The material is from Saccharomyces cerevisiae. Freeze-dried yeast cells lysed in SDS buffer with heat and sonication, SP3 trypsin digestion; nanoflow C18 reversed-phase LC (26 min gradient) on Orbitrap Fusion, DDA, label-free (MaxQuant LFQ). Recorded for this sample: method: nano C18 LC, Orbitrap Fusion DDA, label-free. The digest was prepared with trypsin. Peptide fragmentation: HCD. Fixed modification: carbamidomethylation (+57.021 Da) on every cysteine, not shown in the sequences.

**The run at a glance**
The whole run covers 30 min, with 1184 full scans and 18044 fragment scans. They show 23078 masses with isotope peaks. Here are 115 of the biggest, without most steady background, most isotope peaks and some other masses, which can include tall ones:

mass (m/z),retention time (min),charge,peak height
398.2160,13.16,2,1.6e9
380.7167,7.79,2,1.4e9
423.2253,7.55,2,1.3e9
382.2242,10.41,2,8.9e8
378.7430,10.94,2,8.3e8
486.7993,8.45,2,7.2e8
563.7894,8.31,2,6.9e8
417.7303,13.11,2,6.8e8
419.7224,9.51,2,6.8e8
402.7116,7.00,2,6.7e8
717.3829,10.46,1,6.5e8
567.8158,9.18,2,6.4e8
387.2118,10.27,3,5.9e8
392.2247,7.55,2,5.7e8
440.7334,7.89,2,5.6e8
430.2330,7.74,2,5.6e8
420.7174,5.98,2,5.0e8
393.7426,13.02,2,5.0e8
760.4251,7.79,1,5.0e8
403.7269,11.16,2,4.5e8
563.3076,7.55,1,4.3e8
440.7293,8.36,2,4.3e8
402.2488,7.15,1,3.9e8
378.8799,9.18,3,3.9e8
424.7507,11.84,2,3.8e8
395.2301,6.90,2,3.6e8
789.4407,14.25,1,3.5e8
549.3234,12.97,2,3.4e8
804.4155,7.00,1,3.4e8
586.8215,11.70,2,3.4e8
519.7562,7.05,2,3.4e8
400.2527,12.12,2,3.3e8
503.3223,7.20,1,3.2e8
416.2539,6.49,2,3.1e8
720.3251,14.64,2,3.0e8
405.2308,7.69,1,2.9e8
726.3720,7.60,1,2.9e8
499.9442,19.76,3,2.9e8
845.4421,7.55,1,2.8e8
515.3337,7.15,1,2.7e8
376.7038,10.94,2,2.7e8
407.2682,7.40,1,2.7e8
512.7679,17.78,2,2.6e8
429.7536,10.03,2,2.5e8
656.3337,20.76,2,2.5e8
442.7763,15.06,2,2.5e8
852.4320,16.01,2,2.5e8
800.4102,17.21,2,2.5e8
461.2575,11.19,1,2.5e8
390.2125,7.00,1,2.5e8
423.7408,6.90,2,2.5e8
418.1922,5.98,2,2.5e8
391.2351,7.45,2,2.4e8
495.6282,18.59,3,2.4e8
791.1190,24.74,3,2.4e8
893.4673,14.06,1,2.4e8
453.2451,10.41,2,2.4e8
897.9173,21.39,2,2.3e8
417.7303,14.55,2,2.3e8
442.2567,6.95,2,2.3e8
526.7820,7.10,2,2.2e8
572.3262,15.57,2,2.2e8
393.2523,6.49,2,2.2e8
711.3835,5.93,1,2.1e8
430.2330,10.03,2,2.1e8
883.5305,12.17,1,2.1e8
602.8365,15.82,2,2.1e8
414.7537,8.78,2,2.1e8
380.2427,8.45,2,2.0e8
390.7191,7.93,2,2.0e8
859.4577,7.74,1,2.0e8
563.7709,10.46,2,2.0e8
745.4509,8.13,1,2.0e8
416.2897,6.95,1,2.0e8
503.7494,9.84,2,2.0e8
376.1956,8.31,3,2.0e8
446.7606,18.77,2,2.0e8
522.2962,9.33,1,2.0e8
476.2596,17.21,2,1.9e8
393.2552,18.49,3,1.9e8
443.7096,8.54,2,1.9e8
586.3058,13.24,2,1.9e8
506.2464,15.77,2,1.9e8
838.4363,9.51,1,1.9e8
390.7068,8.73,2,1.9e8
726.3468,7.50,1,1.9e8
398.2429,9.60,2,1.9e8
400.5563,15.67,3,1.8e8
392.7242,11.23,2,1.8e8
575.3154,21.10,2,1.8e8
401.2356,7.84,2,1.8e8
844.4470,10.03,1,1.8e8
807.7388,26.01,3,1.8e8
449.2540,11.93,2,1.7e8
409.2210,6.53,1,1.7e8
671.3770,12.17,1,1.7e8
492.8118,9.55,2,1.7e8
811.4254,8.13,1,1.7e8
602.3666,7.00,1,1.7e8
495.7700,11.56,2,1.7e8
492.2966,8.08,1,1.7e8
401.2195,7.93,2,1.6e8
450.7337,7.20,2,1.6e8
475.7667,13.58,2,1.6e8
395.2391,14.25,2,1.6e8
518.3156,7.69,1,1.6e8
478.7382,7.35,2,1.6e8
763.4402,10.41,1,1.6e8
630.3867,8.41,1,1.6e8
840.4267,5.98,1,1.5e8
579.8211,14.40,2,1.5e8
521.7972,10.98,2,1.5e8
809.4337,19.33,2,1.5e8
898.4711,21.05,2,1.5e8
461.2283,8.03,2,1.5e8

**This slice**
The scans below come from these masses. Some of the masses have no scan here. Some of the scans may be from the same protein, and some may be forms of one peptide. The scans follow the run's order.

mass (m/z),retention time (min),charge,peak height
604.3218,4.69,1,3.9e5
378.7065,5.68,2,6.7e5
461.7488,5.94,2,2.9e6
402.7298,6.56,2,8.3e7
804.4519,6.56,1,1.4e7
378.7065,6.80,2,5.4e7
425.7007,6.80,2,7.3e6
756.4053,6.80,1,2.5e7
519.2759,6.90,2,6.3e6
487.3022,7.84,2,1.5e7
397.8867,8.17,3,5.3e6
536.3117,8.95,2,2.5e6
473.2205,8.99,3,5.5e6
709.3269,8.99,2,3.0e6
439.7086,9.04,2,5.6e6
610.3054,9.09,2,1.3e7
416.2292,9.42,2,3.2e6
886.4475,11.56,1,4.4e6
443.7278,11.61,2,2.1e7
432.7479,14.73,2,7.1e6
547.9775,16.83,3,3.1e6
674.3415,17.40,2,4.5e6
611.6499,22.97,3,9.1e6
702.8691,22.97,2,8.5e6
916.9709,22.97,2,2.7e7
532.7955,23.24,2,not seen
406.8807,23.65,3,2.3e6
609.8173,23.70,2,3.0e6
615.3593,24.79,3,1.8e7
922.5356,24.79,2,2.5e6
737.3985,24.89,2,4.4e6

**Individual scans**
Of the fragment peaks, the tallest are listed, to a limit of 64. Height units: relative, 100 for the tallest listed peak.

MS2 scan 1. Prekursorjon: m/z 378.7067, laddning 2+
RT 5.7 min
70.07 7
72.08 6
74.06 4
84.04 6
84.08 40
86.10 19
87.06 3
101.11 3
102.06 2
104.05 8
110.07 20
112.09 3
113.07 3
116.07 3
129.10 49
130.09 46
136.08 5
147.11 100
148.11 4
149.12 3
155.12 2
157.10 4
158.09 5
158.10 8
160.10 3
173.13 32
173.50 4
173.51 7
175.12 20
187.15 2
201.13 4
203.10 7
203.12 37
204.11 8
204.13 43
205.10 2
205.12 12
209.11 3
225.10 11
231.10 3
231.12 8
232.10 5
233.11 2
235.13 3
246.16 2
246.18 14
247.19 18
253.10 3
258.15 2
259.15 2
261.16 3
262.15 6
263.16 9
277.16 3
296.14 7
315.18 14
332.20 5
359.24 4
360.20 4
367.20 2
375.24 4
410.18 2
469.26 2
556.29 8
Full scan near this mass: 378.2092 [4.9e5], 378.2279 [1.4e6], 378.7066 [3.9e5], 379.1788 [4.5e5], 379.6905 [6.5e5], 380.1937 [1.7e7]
Best match: SLSHANK
How sure: 0.98
Peak assignments: Imm-K-NH3 = 84.08 | Imm-L/I = 86.10 | Imm-N = 87.06 | Imm-K = 101.11 | Imm-H = 110.07 | y(1)-H2O = 129.10 | y(1)-NH3 = 130.09 | y(1) = 147.11 | a(2) = 173.13 | b(2) = 201.13 | b(4)-H2O 2+ = 204.11 | y(4) 2+ = 235.13 | y(2) = 261.16 | int(SHA) = 296.14 | y(3) = 332.20 | int(SHAN) = 410.18 | y(4) = 469.26 | y(5) = 556.29

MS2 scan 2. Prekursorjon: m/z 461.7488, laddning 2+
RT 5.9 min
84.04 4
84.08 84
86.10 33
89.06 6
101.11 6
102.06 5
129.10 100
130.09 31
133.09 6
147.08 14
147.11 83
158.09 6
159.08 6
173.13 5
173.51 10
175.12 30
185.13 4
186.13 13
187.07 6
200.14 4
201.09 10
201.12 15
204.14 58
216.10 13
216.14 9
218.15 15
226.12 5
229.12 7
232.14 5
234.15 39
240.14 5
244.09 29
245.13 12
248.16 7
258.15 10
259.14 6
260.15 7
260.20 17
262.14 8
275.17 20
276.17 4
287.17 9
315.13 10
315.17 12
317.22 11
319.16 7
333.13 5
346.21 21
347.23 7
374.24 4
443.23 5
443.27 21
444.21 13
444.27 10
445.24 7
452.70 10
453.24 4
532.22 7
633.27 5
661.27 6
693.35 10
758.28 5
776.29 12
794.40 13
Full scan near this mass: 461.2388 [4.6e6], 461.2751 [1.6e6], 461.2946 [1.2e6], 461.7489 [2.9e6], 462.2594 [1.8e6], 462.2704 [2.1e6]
Best match: KTSTSVDGK
How sure: 0.99
Peak assignments: Imm-K-NH3 = 84.08 | a(1) = 101.11 | y(1)-H2O = 129.10 | y(1)-NH3 = 130.09 | y(1) = 147.11 | y(2)-H2O = 186.13 | y(2) = 204.14 | y(3) = 319.16 | precursor-NH3 2+ = 453.24 | y(7) = 693.35 | y(8) = 794.40

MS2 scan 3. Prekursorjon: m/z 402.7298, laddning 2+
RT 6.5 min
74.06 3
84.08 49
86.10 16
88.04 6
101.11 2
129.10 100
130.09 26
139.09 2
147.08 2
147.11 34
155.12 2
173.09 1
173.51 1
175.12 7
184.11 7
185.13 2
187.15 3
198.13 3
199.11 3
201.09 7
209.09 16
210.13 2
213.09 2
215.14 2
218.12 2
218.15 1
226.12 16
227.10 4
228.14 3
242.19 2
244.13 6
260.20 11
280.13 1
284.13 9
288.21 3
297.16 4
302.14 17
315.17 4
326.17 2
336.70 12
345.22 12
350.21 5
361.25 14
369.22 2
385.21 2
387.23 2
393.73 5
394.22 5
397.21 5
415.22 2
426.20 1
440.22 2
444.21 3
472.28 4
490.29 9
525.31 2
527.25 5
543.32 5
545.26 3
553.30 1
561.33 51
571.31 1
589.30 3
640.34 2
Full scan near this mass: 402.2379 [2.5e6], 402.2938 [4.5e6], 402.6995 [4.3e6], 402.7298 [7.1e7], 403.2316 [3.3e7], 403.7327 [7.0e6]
Best match: DKAETLK
How sure: 0.99
Peak assignments: Imm-T = 74.06 | Imm-K-NH3 = 84.08 | Imm-L/I = 86.10 | a(1) = 88.04 | Imm-K = 101.11 | y(1)-H2O = 129.10 | y(1)-NH3 = 130.09 | y(1) = 147.11 | int(AE-CO) = 173.09 | int(TL-CO) = 187.15 | int(AE) = 201.09 | int(TL) = 215.14 | b(2)-H2O = 226.12 | b(2)-NH3 = 227.10 | y(2)-H2O = 242.19 | b(2) = 244.13 | y(2) = 260.20 | int(AET-H2O) = 284.13 | b(3)-H2O = 297.16 | int(AET) = 302.14 | b(3) = 315.17 | y(6)-NH3 2+ = 336.70 | y(6) 2+ = 345.22 | y(3) = 361.25 | precursor-H2O 2+ = 393.73 | precursor-NH3 2+ = 394.22 | int(AETL) = 415.22 | b(4)-H2O = 426.20 | b(4) = 444.21 | y(4)-H2O = 472.28 | y(4) = 490.29 | b(5)-H2O = 527.25 | y(5)-H2O = 543.32 | b(5) = 545.26 | y(5) = 561.33 | b(6)-H2O = 640.34

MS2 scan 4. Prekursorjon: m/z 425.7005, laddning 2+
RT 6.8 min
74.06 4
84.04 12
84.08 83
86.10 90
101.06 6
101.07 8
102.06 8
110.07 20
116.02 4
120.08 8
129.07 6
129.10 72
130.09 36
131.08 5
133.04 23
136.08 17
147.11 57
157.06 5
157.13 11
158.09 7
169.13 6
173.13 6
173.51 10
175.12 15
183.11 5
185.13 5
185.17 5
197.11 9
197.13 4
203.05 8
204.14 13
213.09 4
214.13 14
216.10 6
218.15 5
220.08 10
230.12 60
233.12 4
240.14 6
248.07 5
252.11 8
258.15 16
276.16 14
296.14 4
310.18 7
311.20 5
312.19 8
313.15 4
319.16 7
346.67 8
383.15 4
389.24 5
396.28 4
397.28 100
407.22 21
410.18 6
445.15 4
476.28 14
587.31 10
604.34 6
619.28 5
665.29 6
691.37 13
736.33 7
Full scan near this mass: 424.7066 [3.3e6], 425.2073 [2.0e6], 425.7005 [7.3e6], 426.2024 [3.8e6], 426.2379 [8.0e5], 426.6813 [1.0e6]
Best match: GTHNMYK
How sure: 0.95
Peak assignments: Imm-T = 74.06 | Imm-K-NH3 = 84.08 | Imm-H = 110.07 | y(1)-H2O = 129.10 | y(1)-NH3 = 130.09 | a(2) = 131.08 | Imm-Y = 136.08 | y(1) = 147.11 | b(3) = 296.14 | y(2) = 310.18 | y(5) 2+ = 346.67 | b(4) = 410.18

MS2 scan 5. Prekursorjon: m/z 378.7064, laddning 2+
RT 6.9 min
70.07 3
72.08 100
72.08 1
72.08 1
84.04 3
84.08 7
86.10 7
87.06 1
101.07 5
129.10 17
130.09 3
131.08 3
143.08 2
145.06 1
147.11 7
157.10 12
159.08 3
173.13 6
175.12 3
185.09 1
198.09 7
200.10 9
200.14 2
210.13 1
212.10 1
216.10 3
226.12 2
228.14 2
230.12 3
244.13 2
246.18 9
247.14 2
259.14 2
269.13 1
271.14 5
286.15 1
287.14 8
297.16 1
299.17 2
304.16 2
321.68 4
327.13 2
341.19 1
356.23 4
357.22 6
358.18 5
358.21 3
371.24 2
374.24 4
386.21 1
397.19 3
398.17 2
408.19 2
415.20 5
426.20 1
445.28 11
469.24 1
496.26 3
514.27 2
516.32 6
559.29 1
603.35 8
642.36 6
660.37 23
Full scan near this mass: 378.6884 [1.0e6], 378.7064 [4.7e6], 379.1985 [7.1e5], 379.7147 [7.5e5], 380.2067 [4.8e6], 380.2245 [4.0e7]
Best match: SLSHANK
How sure: 0.90
Peak assignments: Imm-K-NH3 = 84.08 | Imm-L/I = 86.10 | Imm-N = 87.06 | y(1)-H2O = 129.10 | y(1)-NH3 = 130.09 | y(1) = 147.11 | a(2) = 173.13 | y(2)-NH3 = 244.13 | y(4) = 469.24 | b(5) = 496.26

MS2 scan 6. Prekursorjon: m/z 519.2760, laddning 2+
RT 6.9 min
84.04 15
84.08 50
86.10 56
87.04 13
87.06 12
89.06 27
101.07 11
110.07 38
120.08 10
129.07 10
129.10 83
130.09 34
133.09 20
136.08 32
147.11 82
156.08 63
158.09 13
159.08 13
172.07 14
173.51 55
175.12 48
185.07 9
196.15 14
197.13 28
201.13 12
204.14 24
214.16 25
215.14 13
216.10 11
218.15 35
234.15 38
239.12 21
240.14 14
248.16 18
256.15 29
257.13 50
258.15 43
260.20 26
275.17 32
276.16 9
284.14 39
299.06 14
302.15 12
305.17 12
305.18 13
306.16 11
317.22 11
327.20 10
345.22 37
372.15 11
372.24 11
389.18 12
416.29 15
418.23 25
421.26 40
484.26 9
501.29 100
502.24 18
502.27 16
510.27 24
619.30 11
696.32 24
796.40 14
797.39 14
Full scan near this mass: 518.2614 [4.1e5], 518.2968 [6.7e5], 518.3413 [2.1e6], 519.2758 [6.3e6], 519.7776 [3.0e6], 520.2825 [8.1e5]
Best match: QINEAHPTK
How sure: 0.60
Peak assignments: Imm-E-H2O = 84.04 | Imm-K-NH3 = 84.08 | Imm-L/I = 86.10 | Imm-N = 87.06 | a(1) = 101.07 | Imm-H = 110.07 | y(1)-H2O = 129.10 | y(1)-NH3 = 130.09 | y(1) = 147.11 | a(2) = 214.16 | y(2) = 248.16 | y(3)-H2O = 327.20 | y(3) = 345.22 | precursor-H2O 2+ = 510.27 | y(7) = 796.40

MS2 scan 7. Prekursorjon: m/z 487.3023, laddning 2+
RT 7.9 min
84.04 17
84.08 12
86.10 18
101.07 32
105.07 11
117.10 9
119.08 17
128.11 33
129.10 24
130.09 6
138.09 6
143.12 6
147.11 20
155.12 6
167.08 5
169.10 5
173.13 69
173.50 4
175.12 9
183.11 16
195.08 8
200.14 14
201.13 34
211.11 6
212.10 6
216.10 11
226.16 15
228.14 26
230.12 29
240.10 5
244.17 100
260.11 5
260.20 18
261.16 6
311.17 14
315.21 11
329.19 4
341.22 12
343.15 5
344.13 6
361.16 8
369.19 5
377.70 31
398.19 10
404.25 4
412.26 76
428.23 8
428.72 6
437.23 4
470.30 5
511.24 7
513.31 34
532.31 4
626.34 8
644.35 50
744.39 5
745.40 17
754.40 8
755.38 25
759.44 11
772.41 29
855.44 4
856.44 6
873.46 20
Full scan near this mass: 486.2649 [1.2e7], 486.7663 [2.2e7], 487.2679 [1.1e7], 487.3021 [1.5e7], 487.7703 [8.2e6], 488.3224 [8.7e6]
Best match: not identified

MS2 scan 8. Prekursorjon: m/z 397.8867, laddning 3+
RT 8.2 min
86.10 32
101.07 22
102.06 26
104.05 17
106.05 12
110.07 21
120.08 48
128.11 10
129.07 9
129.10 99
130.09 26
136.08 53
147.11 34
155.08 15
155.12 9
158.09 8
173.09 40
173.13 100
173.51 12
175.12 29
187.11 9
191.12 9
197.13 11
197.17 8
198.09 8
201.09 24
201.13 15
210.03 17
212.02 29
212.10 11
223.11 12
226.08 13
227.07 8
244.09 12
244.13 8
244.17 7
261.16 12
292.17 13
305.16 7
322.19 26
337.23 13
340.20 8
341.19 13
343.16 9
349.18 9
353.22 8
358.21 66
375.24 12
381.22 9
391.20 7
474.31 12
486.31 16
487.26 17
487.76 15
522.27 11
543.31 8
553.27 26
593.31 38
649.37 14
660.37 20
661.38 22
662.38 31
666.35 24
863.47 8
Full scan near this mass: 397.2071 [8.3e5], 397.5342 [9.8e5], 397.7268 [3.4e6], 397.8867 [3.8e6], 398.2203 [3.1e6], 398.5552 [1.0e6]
Best match: TVQDVYKPNK
How sure: 0.99
Peak assignments: Imm-Q = 101.07 | y(1)-H2O = 129.10 | y(1)-NH3 = 130.09 | Imm-Y = 136.08 | y(1) = 147.11 | a(2) = 173.13 | b(2) = 201.13 | y(2)-NH3 = 244.13 | y(2) = 261.16 | y(3)-H2O = 340.20 | y(3)-NH3 = 341.19 | int(VQD) = 343.16 | y(3) = 358.21 | y(4) = 486.31 | y(8)-H2O 2+ = 487.26 | y(8)-NH3 2+ = 487.76 | y(5) = 649.37 | y(7) = 863.47

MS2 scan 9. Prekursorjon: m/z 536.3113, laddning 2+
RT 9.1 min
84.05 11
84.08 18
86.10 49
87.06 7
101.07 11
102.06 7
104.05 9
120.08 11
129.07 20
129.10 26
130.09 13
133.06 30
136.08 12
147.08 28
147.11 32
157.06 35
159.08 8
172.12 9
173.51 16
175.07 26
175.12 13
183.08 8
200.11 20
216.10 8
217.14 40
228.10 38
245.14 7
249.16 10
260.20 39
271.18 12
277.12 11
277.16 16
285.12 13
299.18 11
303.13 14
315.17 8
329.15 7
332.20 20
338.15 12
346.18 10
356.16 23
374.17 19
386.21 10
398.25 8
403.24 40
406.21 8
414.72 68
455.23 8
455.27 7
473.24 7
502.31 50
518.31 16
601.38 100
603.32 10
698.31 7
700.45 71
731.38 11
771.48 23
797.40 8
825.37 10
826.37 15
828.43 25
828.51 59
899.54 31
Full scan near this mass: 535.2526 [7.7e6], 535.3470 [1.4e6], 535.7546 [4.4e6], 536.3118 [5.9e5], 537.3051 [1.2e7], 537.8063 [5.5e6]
Best match: no confident match

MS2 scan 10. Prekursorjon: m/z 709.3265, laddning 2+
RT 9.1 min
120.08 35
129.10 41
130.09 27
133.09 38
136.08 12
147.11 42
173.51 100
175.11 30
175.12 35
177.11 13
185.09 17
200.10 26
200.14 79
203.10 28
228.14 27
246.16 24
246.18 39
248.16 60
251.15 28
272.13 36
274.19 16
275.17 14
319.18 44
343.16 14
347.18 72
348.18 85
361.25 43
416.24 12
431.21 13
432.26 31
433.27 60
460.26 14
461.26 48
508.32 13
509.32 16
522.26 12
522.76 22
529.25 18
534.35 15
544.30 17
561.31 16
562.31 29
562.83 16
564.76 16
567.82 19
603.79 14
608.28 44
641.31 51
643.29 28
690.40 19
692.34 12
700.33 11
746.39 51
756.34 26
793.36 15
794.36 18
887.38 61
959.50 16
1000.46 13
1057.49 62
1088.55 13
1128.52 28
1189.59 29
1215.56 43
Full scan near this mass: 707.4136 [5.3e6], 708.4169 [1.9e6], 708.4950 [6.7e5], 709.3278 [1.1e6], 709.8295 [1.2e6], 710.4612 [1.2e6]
Best match: TTSAGIMDHEEAR
How sure: 0.99
Peak assignments: a(2) = 175.11 | y(1) = 175.12 | b(2)-H2O = 185.09 | b(2) = 203.10 | y(2) = 246.16 | b(3)-H2O = 272.13 | b(4)-H2O = 343.16 | y(9) 2+ = 529.25 | y(10) 2+ = 564.76 | y(11) 2+ = 608.28 | y(5) = 641.31 | y(6) = 756.34 | y(7) = 887.38 | y(8) = 1000.46 | y(9) = 1057.49 | y(10) = 1128.52 | y(11) = 1215.56

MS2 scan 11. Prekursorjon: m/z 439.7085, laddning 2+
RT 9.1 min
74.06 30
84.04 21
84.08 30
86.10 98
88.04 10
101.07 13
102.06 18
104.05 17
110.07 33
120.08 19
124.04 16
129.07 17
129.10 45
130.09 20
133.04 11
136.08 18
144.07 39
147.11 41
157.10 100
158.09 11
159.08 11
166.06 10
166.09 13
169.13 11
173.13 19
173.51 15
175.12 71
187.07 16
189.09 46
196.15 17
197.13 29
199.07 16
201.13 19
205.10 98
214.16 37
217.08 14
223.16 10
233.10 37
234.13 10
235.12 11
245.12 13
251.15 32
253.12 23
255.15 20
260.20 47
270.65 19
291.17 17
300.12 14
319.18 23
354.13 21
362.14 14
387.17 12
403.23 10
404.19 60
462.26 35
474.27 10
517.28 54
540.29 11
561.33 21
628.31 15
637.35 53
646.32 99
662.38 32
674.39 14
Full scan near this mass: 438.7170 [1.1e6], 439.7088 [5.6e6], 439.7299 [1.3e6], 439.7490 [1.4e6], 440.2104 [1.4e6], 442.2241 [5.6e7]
Best match: TMEIGGDR
How sure: 0.99
Peak assignments: a(1) = 74.06 | Imm-E-H2O = 84.04 | Imm-L/I = 86.10 | Imm-D = 88.04 | Imm-E = 102.06 | Imm-M = 104.05 | y(1)-NH3 = 158.09 | y(1) = 175.12 | a(2) = 205.10 | b(2) = 233.10 | b(3) = 362.14 | y(4)-NH3 = 387.17 | y(4) = 404.19 | y(5) = 517.28 | y(6)-H2O = 628.31 | y(6) = 646.32

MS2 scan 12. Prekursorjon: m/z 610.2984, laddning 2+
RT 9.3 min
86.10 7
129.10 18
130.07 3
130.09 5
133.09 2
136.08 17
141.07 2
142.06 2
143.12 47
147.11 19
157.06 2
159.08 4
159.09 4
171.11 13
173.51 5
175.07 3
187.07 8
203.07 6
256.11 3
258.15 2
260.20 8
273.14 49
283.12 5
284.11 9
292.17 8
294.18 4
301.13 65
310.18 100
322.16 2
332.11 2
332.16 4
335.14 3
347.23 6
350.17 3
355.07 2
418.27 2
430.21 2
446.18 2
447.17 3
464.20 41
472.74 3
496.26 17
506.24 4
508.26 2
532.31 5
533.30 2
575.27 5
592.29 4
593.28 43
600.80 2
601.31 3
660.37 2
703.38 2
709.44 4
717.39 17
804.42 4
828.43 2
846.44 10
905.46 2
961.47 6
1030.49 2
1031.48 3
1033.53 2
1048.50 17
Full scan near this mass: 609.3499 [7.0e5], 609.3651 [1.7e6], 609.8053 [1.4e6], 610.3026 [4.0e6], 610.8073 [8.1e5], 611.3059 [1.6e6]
Best match: GEAGTGDVSEAVK
How sure: 0.90
Peak assignments: y(1)-H2O = 129.10 | y(1)-NH3 = 130.09 | y(1) = 147.11 | a(2) = 159.08 | b(2) = 187.07 | y(10)-H2O 2+ = 472.74 | y(11)-H2O 2+ = 508.26 | y(5) = 533.30 | y(8) = 804.42 | y(9) = 905.46 | y(11) = 1033.53

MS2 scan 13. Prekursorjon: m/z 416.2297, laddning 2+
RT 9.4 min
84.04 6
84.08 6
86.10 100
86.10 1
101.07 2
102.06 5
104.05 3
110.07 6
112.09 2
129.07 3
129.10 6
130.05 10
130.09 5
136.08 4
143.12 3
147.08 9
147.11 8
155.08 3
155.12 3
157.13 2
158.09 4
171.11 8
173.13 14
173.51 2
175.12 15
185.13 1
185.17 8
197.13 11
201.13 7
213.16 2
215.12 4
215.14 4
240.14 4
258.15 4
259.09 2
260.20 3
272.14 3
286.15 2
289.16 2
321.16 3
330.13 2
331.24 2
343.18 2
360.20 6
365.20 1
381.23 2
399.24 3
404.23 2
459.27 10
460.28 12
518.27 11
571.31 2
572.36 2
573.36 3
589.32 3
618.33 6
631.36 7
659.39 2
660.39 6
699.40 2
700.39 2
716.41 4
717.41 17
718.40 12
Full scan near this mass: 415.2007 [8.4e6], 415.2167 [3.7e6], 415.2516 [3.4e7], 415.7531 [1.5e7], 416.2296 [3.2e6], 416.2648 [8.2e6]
Best match: EIEEAIK
How sure: 0.98
Peak assignments: Imm-E-H2O = 84.04 | Imm-K-NH3 = 84.08 | Imm-L/I = 86.10 | a(1) = 102.06 | y(1)-H2O = 129.10 | y(1)-NH3 = 130.09 | y(1) = 147.11 | a(2) = 215.14 | y(2) = 260.20 | int(EEA) = 330.13 | y(3) = 331.24 | y(5)-H2O = 571.31 | y(5) = 589.32

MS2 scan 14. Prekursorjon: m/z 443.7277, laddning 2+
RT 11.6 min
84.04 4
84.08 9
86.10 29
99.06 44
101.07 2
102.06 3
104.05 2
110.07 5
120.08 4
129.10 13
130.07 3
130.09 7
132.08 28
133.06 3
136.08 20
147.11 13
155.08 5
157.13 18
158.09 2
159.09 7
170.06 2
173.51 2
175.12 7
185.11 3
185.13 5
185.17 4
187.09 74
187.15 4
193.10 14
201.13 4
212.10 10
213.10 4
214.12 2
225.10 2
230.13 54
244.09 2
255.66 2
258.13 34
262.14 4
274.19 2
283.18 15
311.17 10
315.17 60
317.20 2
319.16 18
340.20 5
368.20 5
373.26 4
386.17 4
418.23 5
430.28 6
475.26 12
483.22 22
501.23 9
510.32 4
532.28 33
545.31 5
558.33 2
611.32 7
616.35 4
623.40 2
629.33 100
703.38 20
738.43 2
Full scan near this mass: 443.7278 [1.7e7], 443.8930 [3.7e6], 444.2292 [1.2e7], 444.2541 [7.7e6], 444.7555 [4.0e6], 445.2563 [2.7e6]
Best match: AWPGGVGDK
How sure: 0.99
Peak assignments: Imm-K-NH3 = 84.08 | y(1)-H2O = 129.10 | y(1)-NH3 = 130.09 | y(1) = 147.11 | int(PG) = 155.08 | Imm-W = 159.09 | int(PGG) = 212.10 | int(GGV) = 214.12 | a(2) = 230.13 | b(2) = 258.13 | y(2) = 262.14 | int(PGGV) = 311.17 | y(7) 2+ = 315.17 | y(3) = 319.16 | int(PGGVG) = 368.20 | y(4) = 418.23 | y(5) = 475.26 | int(PGGVGD) = 483.22 | y(6) = 532.28 | y(7)-H2O = 611.32 | y(7) = 629.33

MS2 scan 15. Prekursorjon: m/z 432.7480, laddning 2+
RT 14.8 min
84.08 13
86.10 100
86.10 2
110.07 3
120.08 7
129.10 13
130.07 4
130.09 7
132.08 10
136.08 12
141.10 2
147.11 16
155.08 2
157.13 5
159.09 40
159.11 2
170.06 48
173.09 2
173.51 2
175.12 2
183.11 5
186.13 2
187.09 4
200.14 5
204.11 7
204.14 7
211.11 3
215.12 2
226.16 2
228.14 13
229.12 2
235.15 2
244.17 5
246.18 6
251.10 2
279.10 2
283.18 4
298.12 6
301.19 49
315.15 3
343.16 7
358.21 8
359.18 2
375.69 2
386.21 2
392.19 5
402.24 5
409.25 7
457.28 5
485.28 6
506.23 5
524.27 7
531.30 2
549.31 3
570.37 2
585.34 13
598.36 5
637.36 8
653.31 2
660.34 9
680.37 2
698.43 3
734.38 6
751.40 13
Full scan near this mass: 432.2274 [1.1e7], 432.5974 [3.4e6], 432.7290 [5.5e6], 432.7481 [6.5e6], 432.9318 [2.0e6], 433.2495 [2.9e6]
Best match: IGGYDVIK
How sure: 0.90
Peak assignments: Imm-K-NH3 = 84.08 | Imm-L/I = 86.10 | y(1)-H2O = 129.10 | y(1)-NH3 = 130.09 | Imm-Y = 136.08 | y(1) = 147.11 | a(3) = 200.14 | b(3) = 228.14 | b(5) = 506.23 | y(5) = 637.36 | y(7)-NH3 = 734.38 | y(7) = 751.40

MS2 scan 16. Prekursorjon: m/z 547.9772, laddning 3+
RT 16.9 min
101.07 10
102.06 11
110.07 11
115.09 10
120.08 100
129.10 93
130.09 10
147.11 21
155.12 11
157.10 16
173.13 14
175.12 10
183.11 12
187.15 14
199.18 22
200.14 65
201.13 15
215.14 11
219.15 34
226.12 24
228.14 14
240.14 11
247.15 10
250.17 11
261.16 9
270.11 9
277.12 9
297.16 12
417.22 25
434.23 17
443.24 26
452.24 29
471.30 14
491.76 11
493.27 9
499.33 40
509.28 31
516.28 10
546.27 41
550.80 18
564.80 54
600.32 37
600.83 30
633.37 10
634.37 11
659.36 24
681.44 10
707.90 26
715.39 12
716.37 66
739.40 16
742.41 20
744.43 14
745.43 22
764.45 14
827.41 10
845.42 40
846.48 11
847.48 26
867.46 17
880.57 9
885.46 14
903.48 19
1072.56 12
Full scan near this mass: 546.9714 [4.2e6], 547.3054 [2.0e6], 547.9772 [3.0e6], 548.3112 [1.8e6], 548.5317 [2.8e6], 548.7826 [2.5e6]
Best match: NITIKEDESLPAAIK
How sure: 0.90
Peak assignments: Imm-E = 102.06 | y(1)-H2O = 129.10 | y(1)-NH3 = 130.09 | y(1) = 147.11 | a(2) = 200.14 | b(2) = 228.14 | y(5) 2+ = 250.17 | y(5) = 499.33 | y(11) 2+ = 600.83 | y(7)-H2O = 681.44 | y(13) 2+ = 707.90 | b(14)-H2O 2+ = 739.40 | y(14) 2+ = 764.45 | y(10) = 1072.56

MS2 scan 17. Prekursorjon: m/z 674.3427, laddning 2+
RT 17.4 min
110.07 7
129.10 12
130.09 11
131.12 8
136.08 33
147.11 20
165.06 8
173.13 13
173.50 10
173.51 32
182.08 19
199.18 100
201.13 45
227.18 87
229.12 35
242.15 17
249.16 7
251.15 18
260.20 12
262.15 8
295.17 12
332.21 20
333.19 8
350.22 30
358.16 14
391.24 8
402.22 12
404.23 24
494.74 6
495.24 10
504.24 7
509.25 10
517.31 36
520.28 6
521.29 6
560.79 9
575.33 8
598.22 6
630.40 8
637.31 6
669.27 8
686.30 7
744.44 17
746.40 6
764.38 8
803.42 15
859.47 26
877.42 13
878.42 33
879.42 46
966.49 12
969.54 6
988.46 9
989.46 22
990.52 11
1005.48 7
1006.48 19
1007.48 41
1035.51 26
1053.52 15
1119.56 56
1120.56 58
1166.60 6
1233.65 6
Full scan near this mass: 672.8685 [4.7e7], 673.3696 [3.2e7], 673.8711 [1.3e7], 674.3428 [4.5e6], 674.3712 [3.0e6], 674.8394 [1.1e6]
Best match: HLVPQGNGYSLY
How sure: 0.99
Peak assignments: Imm-H = 110.07 | Imm-Y = 136.08 | y(1) = 182.08 | b(2) = 251.15 | y(2) = 295.17 | b(3)-H2O = 332.21 | b(3) = 350.22 | b(8) 2+ = 402.22 | b(5) = 575.33 | b(7) = 746.40 | b(8) = 803.42 | b(9) = 966.49 | b(10)-H2O = 1035.51 | b(10) = 1053.52 | b(11) = 1166.60

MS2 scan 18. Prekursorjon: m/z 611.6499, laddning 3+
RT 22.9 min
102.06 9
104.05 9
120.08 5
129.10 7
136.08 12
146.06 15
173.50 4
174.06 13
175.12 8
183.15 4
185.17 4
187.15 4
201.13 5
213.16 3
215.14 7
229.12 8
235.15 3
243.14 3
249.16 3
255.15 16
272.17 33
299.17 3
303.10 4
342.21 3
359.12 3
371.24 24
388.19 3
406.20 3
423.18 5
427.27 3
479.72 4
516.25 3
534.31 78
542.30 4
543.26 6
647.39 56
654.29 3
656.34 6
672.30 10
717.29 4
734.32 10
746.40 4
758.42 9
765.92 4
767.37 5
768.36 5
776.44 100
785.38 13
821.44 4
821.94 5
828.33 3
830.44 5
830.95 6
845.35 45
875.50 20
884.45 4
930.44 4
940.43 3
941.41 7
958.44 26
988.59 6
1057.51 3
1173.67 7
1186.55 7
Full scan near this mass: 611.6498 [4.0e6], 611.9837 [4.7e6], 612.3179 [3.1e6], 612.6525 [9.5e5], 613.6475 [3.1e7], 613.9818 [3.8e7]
Best match: [+42.0106]-MENDKGQLVELYVPR
How sure: 0.99
Peak assignments: Imm-E = 102.06 | Imm-M = 104.05 | Imm-Y = 136.08 | a(1) = 146.06 | b(1) = 174.06 | y(1) = 175.12 | int(LV-CO) = 185.17 | int(VE-CO) = 201.13 | int(LV) = 213.16 | int(EL-CO) = 215.14 | int(VE) = 229.12 | int(EL) = 243.14 | y(2)-NH3 = 255.15 | y(2) = 272.17 | int(GQL) = 299.17 | b(2) = 303.10 | int(LVE) = 342.21 | int(END) = 359.12 | y(3) = 371.24 | int(ELY-H2O) = 388.19 | int(ELY) = 406.20 | b(7) 2+ = 423.18 | int(KGQL) = 427.27 | b(8) 2+ = 479.72 | y(4) = 534.31 | y(5) = 647.39 | b(6) = 717.29 | y(6)-H2O = 758.42 | y(13) 2+ = 765.92 | y(6) = 776.44 | y(14)-H2O 2+ = 821.44 | y(14)-NH3 2+ = 821.94 | b(7)-NH3 = 828.33 | y(14) 2+ = 830.44 | y(14) 2+ isotope = 830.95 | b(7) = 845.35 | y(7) = 875.50 | a(8) = 930.44 | b(8)-H2O = 940.43 | b(8)-NH3 = 941.41 | b(8) = 958.44 | y(8) = 988.59 | b(9) = 1057.51 | y(10) = 1173.67 | b(10) = 1186.55

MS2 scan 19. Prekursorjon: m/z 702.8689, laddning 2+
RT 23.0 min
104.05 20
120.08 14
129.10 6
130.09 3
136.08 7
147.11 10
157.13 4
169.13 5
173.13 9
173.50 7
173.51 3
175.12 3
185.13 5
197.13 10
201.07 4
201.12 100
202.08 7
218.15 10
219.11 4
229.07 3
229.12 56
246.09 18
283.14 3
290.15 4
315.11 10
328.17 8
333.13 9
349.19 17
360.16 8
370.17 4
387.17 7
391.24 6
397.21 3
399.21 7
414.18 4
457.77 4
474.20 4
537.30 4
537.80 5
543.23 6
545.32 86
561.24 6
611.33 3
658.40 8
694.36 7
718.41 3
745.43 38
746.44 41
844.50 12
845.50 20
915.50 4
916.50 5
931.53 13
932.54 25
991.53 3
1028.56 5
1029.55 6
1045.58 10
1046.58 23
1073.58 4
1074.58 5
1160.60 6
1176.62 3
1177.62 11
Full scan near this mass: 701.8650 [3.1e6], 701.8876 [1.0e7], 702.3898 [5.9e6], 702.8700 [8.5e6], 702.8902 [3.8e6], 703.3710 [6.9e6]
Best match: DIMNSVSIPVMAK
How sure: 0.99
Peak assignments: Imm-M = 104.05 | y(1)-H2O = 129.10 | y(1)-NH3 = 130.09 | y(1) = 147.11 | int(PV-CO) = 169.13 | int(PV) = 197.13 | a(2) = 201.12 | int(NS) = 202.08 | y(2) = 218.15 | b(2) = 229.12 | int(MN) = 246.09 | int(MNS-H2O) = 315.11 | int(PVM) = 328.17 | int(MNS) = 333.13 | y(3) = 349.19 | b(3) = 360.16 | int(PVMA) = 399.21 | b(4) = 474.20 | b(5)-H2O = 543.23 | y(5) = 545.32 | b(5) = 561.24 | y(6) = 658.40 | precursor-NH3 2+ = 694.36 | y(7) = 745.43 | y(8) = 844.50 | y(9) = 931.53 | y(10)-NH3 = 1028.56 | y(10) = 1045.58 | y(11) = 1176.62

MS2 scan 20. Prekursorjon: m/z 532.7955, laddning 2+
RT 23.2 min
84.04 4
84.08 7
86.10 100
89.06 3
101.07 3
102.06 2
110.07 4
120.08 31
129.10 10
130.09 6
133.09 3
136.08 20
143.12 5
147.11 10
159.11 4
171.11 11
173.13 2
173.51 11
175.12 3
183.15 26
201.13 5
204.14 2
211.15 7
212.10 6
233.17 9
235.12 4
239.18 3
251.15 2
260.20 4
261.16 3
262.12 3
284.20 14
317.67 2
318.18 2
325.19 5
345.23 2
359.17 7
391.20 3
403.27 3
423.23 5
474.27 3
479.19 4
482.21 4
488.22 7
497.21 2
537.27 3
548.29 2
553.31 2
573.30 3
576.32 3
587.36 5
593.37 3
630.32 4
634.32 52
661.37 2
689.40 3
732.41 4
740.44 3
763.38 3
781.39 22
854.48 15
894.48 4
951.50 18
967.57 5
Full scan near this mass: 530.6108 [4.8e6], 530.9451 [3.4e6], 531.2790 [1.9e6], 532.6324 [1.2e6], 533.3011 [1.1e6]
Best match: LGLFPNFEK
How sure: 0.99
Peak assignments: Imm-E-H2O = 84.04 | Imm-K-NH3 = 84.08 | Imm-L/I = 86.10 | Imm-E = 102.06 | Imm-F = 120.08 | y(1)-H2O = 129.10 | y(1)-NH3 = 130.09 | a(2) = 143.12 | y(1) = 147.11 | b(2) = 171.11 | int(PN) = 212.10 | int(LF-CO) = 233.17 | int(LF) = 261.16 | int(NF) = 262.12 | b(3) = 284.20 | y(5) 2+ = 317.67 | int(GLF) = 318.18 | int(FPN) = 359.17 | y(6) 2+ = 391.20 | y(3) = 423.23 | int(PNFE) = 488.22 | y(4) = 537.27 | y(5) = 634.32 | y(6)-H2O = 763.38 | y(6) = 781.39 | y(7) = 894.48 | y(8) = 951.50

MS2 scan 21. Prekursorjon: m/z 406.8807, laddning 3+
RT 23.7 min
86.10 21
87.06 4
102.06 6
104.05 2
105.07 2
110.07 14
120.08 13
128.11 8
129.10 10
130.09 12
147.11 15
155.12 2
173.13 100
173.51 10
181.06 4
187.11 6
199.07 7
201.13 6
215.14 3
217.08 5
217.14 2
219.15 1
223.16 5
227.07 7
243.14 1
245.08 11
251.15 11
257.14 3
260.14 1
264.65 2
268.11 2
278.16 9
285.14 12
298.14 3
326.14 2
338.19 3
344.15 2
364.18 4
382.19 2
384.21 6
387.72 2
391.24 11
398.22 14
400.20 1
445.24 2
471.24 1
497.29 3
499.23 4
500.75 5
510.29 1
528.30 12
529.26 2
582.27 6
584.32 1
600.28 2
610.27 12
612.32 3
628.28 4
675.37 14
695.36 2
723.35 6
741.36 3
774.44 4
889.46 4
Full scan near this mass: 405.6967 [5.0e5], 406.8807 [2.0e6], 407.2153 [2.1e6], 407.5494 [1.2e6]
Best match: SIEDVFHLMK
How sure: 0.99
Peak assignments: Imm-L/I = 86.10 | Imm-E = 102.06 | Imm-M = 104.05 | Imm-H = 110.07 | Imm-F = 120.08 | y(1)-H2O = 129.10 | y(1)-NH3 = 130.09 | y(1) = 147.11 | a(2) = 173.13 | b(2) = 201.13 | int(IE-CO) = 215.14 | int(ED-CO) = 217.08 | int(HL-CO) = 223.16 | int(ED-H2O) = 227.07 | int(IE) = 243.14 | int(ED) = 245.08 | int(HL) = 251.15 | int(FH-CO) = 257.14 | y(2)-H2O = 260.14 | y(4) 2+ = 264.65 | y(2) = 278.16 | int(FH) = 285.14 | int(EDV-H2O) = 326.14 | y(5) 2+ = 338.19 | int(EDV) = 344.15 | int(HLM) = 382.19 | int(VFH) = 384.21 | y(6) 2+ = 387.72 | y(3) = 391.24 | int(FHL) = 398.22 | y(7) 2+ = 445.24 | int(VFHL) = 497.29 | int(DVFH) = 499.23 | y(8)-H2O 2+ = 500.75 | y(4)-H2O = 510.29 | y(4) = 528.30 | int(FHLM) = 529.26 | y(5) = 675.37 | y(6) = 774.44 | y(7) = 889.46

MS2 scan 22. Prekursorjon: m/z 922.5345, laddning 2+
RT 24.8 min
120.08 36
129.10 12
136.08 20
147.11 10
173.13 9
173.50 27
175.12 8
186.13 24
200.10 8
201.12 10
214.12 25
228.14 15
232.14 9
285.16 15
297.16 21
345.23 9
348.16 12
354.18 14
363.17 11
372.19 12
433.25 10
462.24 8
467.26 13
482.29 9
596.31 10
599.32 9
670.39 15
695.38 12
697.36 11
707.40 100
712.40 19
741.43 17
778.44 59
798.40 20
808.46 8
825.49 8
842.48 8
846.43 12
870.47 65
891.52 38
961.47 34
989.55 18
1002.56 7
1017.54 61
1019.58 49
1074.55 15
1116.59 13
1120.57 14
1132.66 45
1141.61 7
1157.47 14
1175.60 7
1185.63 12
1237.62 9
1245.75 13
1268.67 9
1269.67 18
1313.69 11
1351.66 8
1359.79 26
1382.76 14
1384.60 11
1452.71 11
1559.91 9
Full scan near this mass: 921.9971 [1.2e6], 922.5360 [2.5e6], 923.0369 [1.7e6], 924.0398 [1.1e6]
Best match: NVASLNLLQLAPGAHLGR
How sure: 0.99
Peak assignments: int(SL-CO) = 173.13 | y(1) = 175.12 | a(2) = 186.13 | int(SL) = 201.12 | b(2) = 214.12 | int(LN) = 228.14 | y(2) = 232.14 | b(3) = 285.16 | int(APGA) = 297.16 | y(3) = 345.23 | b(4)-H2O = 354.18 | b(4) = 372.19 | b(5)-H2O = 467.26 | y(4) = 482.29 | b(6) = 599.32 | b(7)-NH3 = 695.38 | y(7) = 707.40 | b(7) = 712.40 | y(8) = 778.44 | b(8)-NH3 = 808.46 | b(8) = 825.49 | y(9) = 891.52 | y(10)-NH3 = 1002.56 | y(10) = 1019.58 | y(11) = 1132.66 | y(12) = 1245.75 | y(13) = 1359.79 | y(15) = 1559.91

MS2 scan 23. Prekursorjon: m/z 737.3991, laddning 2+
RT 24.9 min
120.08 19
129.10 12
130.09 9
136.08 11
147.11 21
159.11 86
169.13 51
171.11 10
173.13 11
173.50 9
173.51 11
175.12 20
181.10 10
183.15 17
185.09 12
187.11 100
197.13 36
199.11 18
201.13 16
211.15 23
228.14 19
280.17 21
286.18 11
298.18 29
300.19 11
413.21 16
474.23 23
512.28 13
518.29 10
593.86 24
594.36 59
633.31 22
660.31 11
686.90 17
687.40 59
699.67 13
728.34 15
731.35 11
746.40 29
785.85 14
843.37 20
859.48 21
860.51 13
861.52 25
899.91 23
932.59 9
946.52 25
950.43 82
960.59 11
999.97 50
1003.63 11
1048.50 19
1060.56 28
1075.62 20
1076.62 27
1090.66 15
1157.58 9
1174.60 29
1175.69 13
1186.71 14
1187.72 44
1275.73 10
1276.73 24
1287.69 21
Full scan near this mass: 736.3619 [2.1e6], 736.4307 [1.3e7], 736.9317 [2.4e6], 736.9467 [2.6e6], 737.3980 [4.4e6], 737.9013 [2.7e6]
Best match: SVLNNSLLDELEK
How sure: 0.99
Peak assignments: y(1)-H2O = 129.10 | y(1)-NH3 = 130.09 | y(1) = 147.11 | a(2) = 159.11 | b(2) = 187.11 | b(3) = 300.19 | y(4) = 518.29 | y(5) = 633.31 | y(6) = 746.40 | y(7) = 859.48 | y(8) = 946.52 | y(9) = 1060.56 | y(10)-NH3 = 1157.58 | y(10) = 1174.60 | y(11) = 1287.69

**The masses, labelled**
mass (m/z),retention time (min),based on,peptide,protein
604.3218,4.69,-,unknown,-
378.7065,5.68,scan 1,SLSHANK,STO1
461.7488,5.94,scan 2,KTSTSVDGK,HTB2
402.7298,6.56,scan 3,DKAETLK,GPM1
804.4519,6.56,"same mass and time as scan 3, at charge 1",DKAETLK,GPM1
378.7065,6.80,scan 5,SLSHANK,STO1
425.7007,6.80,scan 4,GTHNMYK,RPL20A
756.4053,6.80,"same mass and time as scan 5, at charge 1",SLSHANK,STO1
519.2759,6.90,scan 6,QINEAHPTK (uncertain),"RPL20A, if the peptide is right"
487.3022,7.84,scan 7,unknown,-
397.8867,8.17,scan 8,TVQDVYKPNK,MET3
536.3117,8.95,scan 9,unknown,-
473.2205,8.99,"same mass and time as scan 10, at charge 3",TTSAGIMDHEEAR,RPS22A (or a close relative)
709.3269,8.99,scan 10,TTSAGIMDHEEAR,RPS22A (or a close relative)
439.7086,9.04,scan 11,TMEIGGDR,CCT8
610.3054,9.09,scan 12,GEAGTGDVSEAVK,SNZ1 (or a close relative)
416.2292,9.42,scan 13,EIEEAIK,RVS161
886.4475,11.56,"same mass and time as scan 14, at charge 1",AWPGGVGDK,BAT1
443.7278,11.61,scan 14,AWPGGVGDK,BAT1
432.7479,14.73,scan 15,IGGYDVIK,ZTA1
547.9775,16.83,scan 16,NITIKEDESLPAAIK,DED81
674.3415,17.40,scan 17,HLVPQGNGYSLY,BAT1
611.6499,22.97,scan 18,[+42.0106]-MENDKGQLVELYVPR,RPS21A (or a close relative)
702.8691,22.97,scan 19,DIMNSVSIPVMAK,SNZ1
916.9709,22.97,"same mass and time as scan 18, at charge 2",[+42.0106]-MENDKGQLVELYVPR,RPS21A (or a close relative)
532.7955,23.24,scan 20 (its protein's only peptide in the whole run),LGLFPNFEK,HMX1 (rests on one peptide)
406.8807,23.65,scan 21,SIEDVFHLMK,RPG1
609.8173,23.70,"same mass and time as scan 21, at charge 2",SIEDVFHLMK,RPG1
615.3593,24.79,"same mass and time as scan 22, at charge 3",NVASLNLLQLAPGAHLGR,RPL4A (or a close relative)
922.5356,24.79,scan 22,NVASLNLLQLAPGAHLGR,RPL4A (or a close relative)
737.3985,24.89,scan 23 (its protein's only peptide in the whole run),SVLNNSLLDELEK,BNA4 (rests on one peptide)

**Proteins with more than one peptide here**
- Scans 12 and 19: 2 peptides of Pyridoxal 5'-phosphate synthase subunit SNZ1 (SNZ1, Q03148). These scans cover residues 68-80 and 149-161 of its 297 residues. 1 of the peptides could also come from a close relative.
- Scans 14 and 17: 2 peptides of Branched-chain-amino-acid aminotransferase, mitochondrial (BAT1, P38891). These scans cover residues 148-159 and 210-218 of its 393 residues.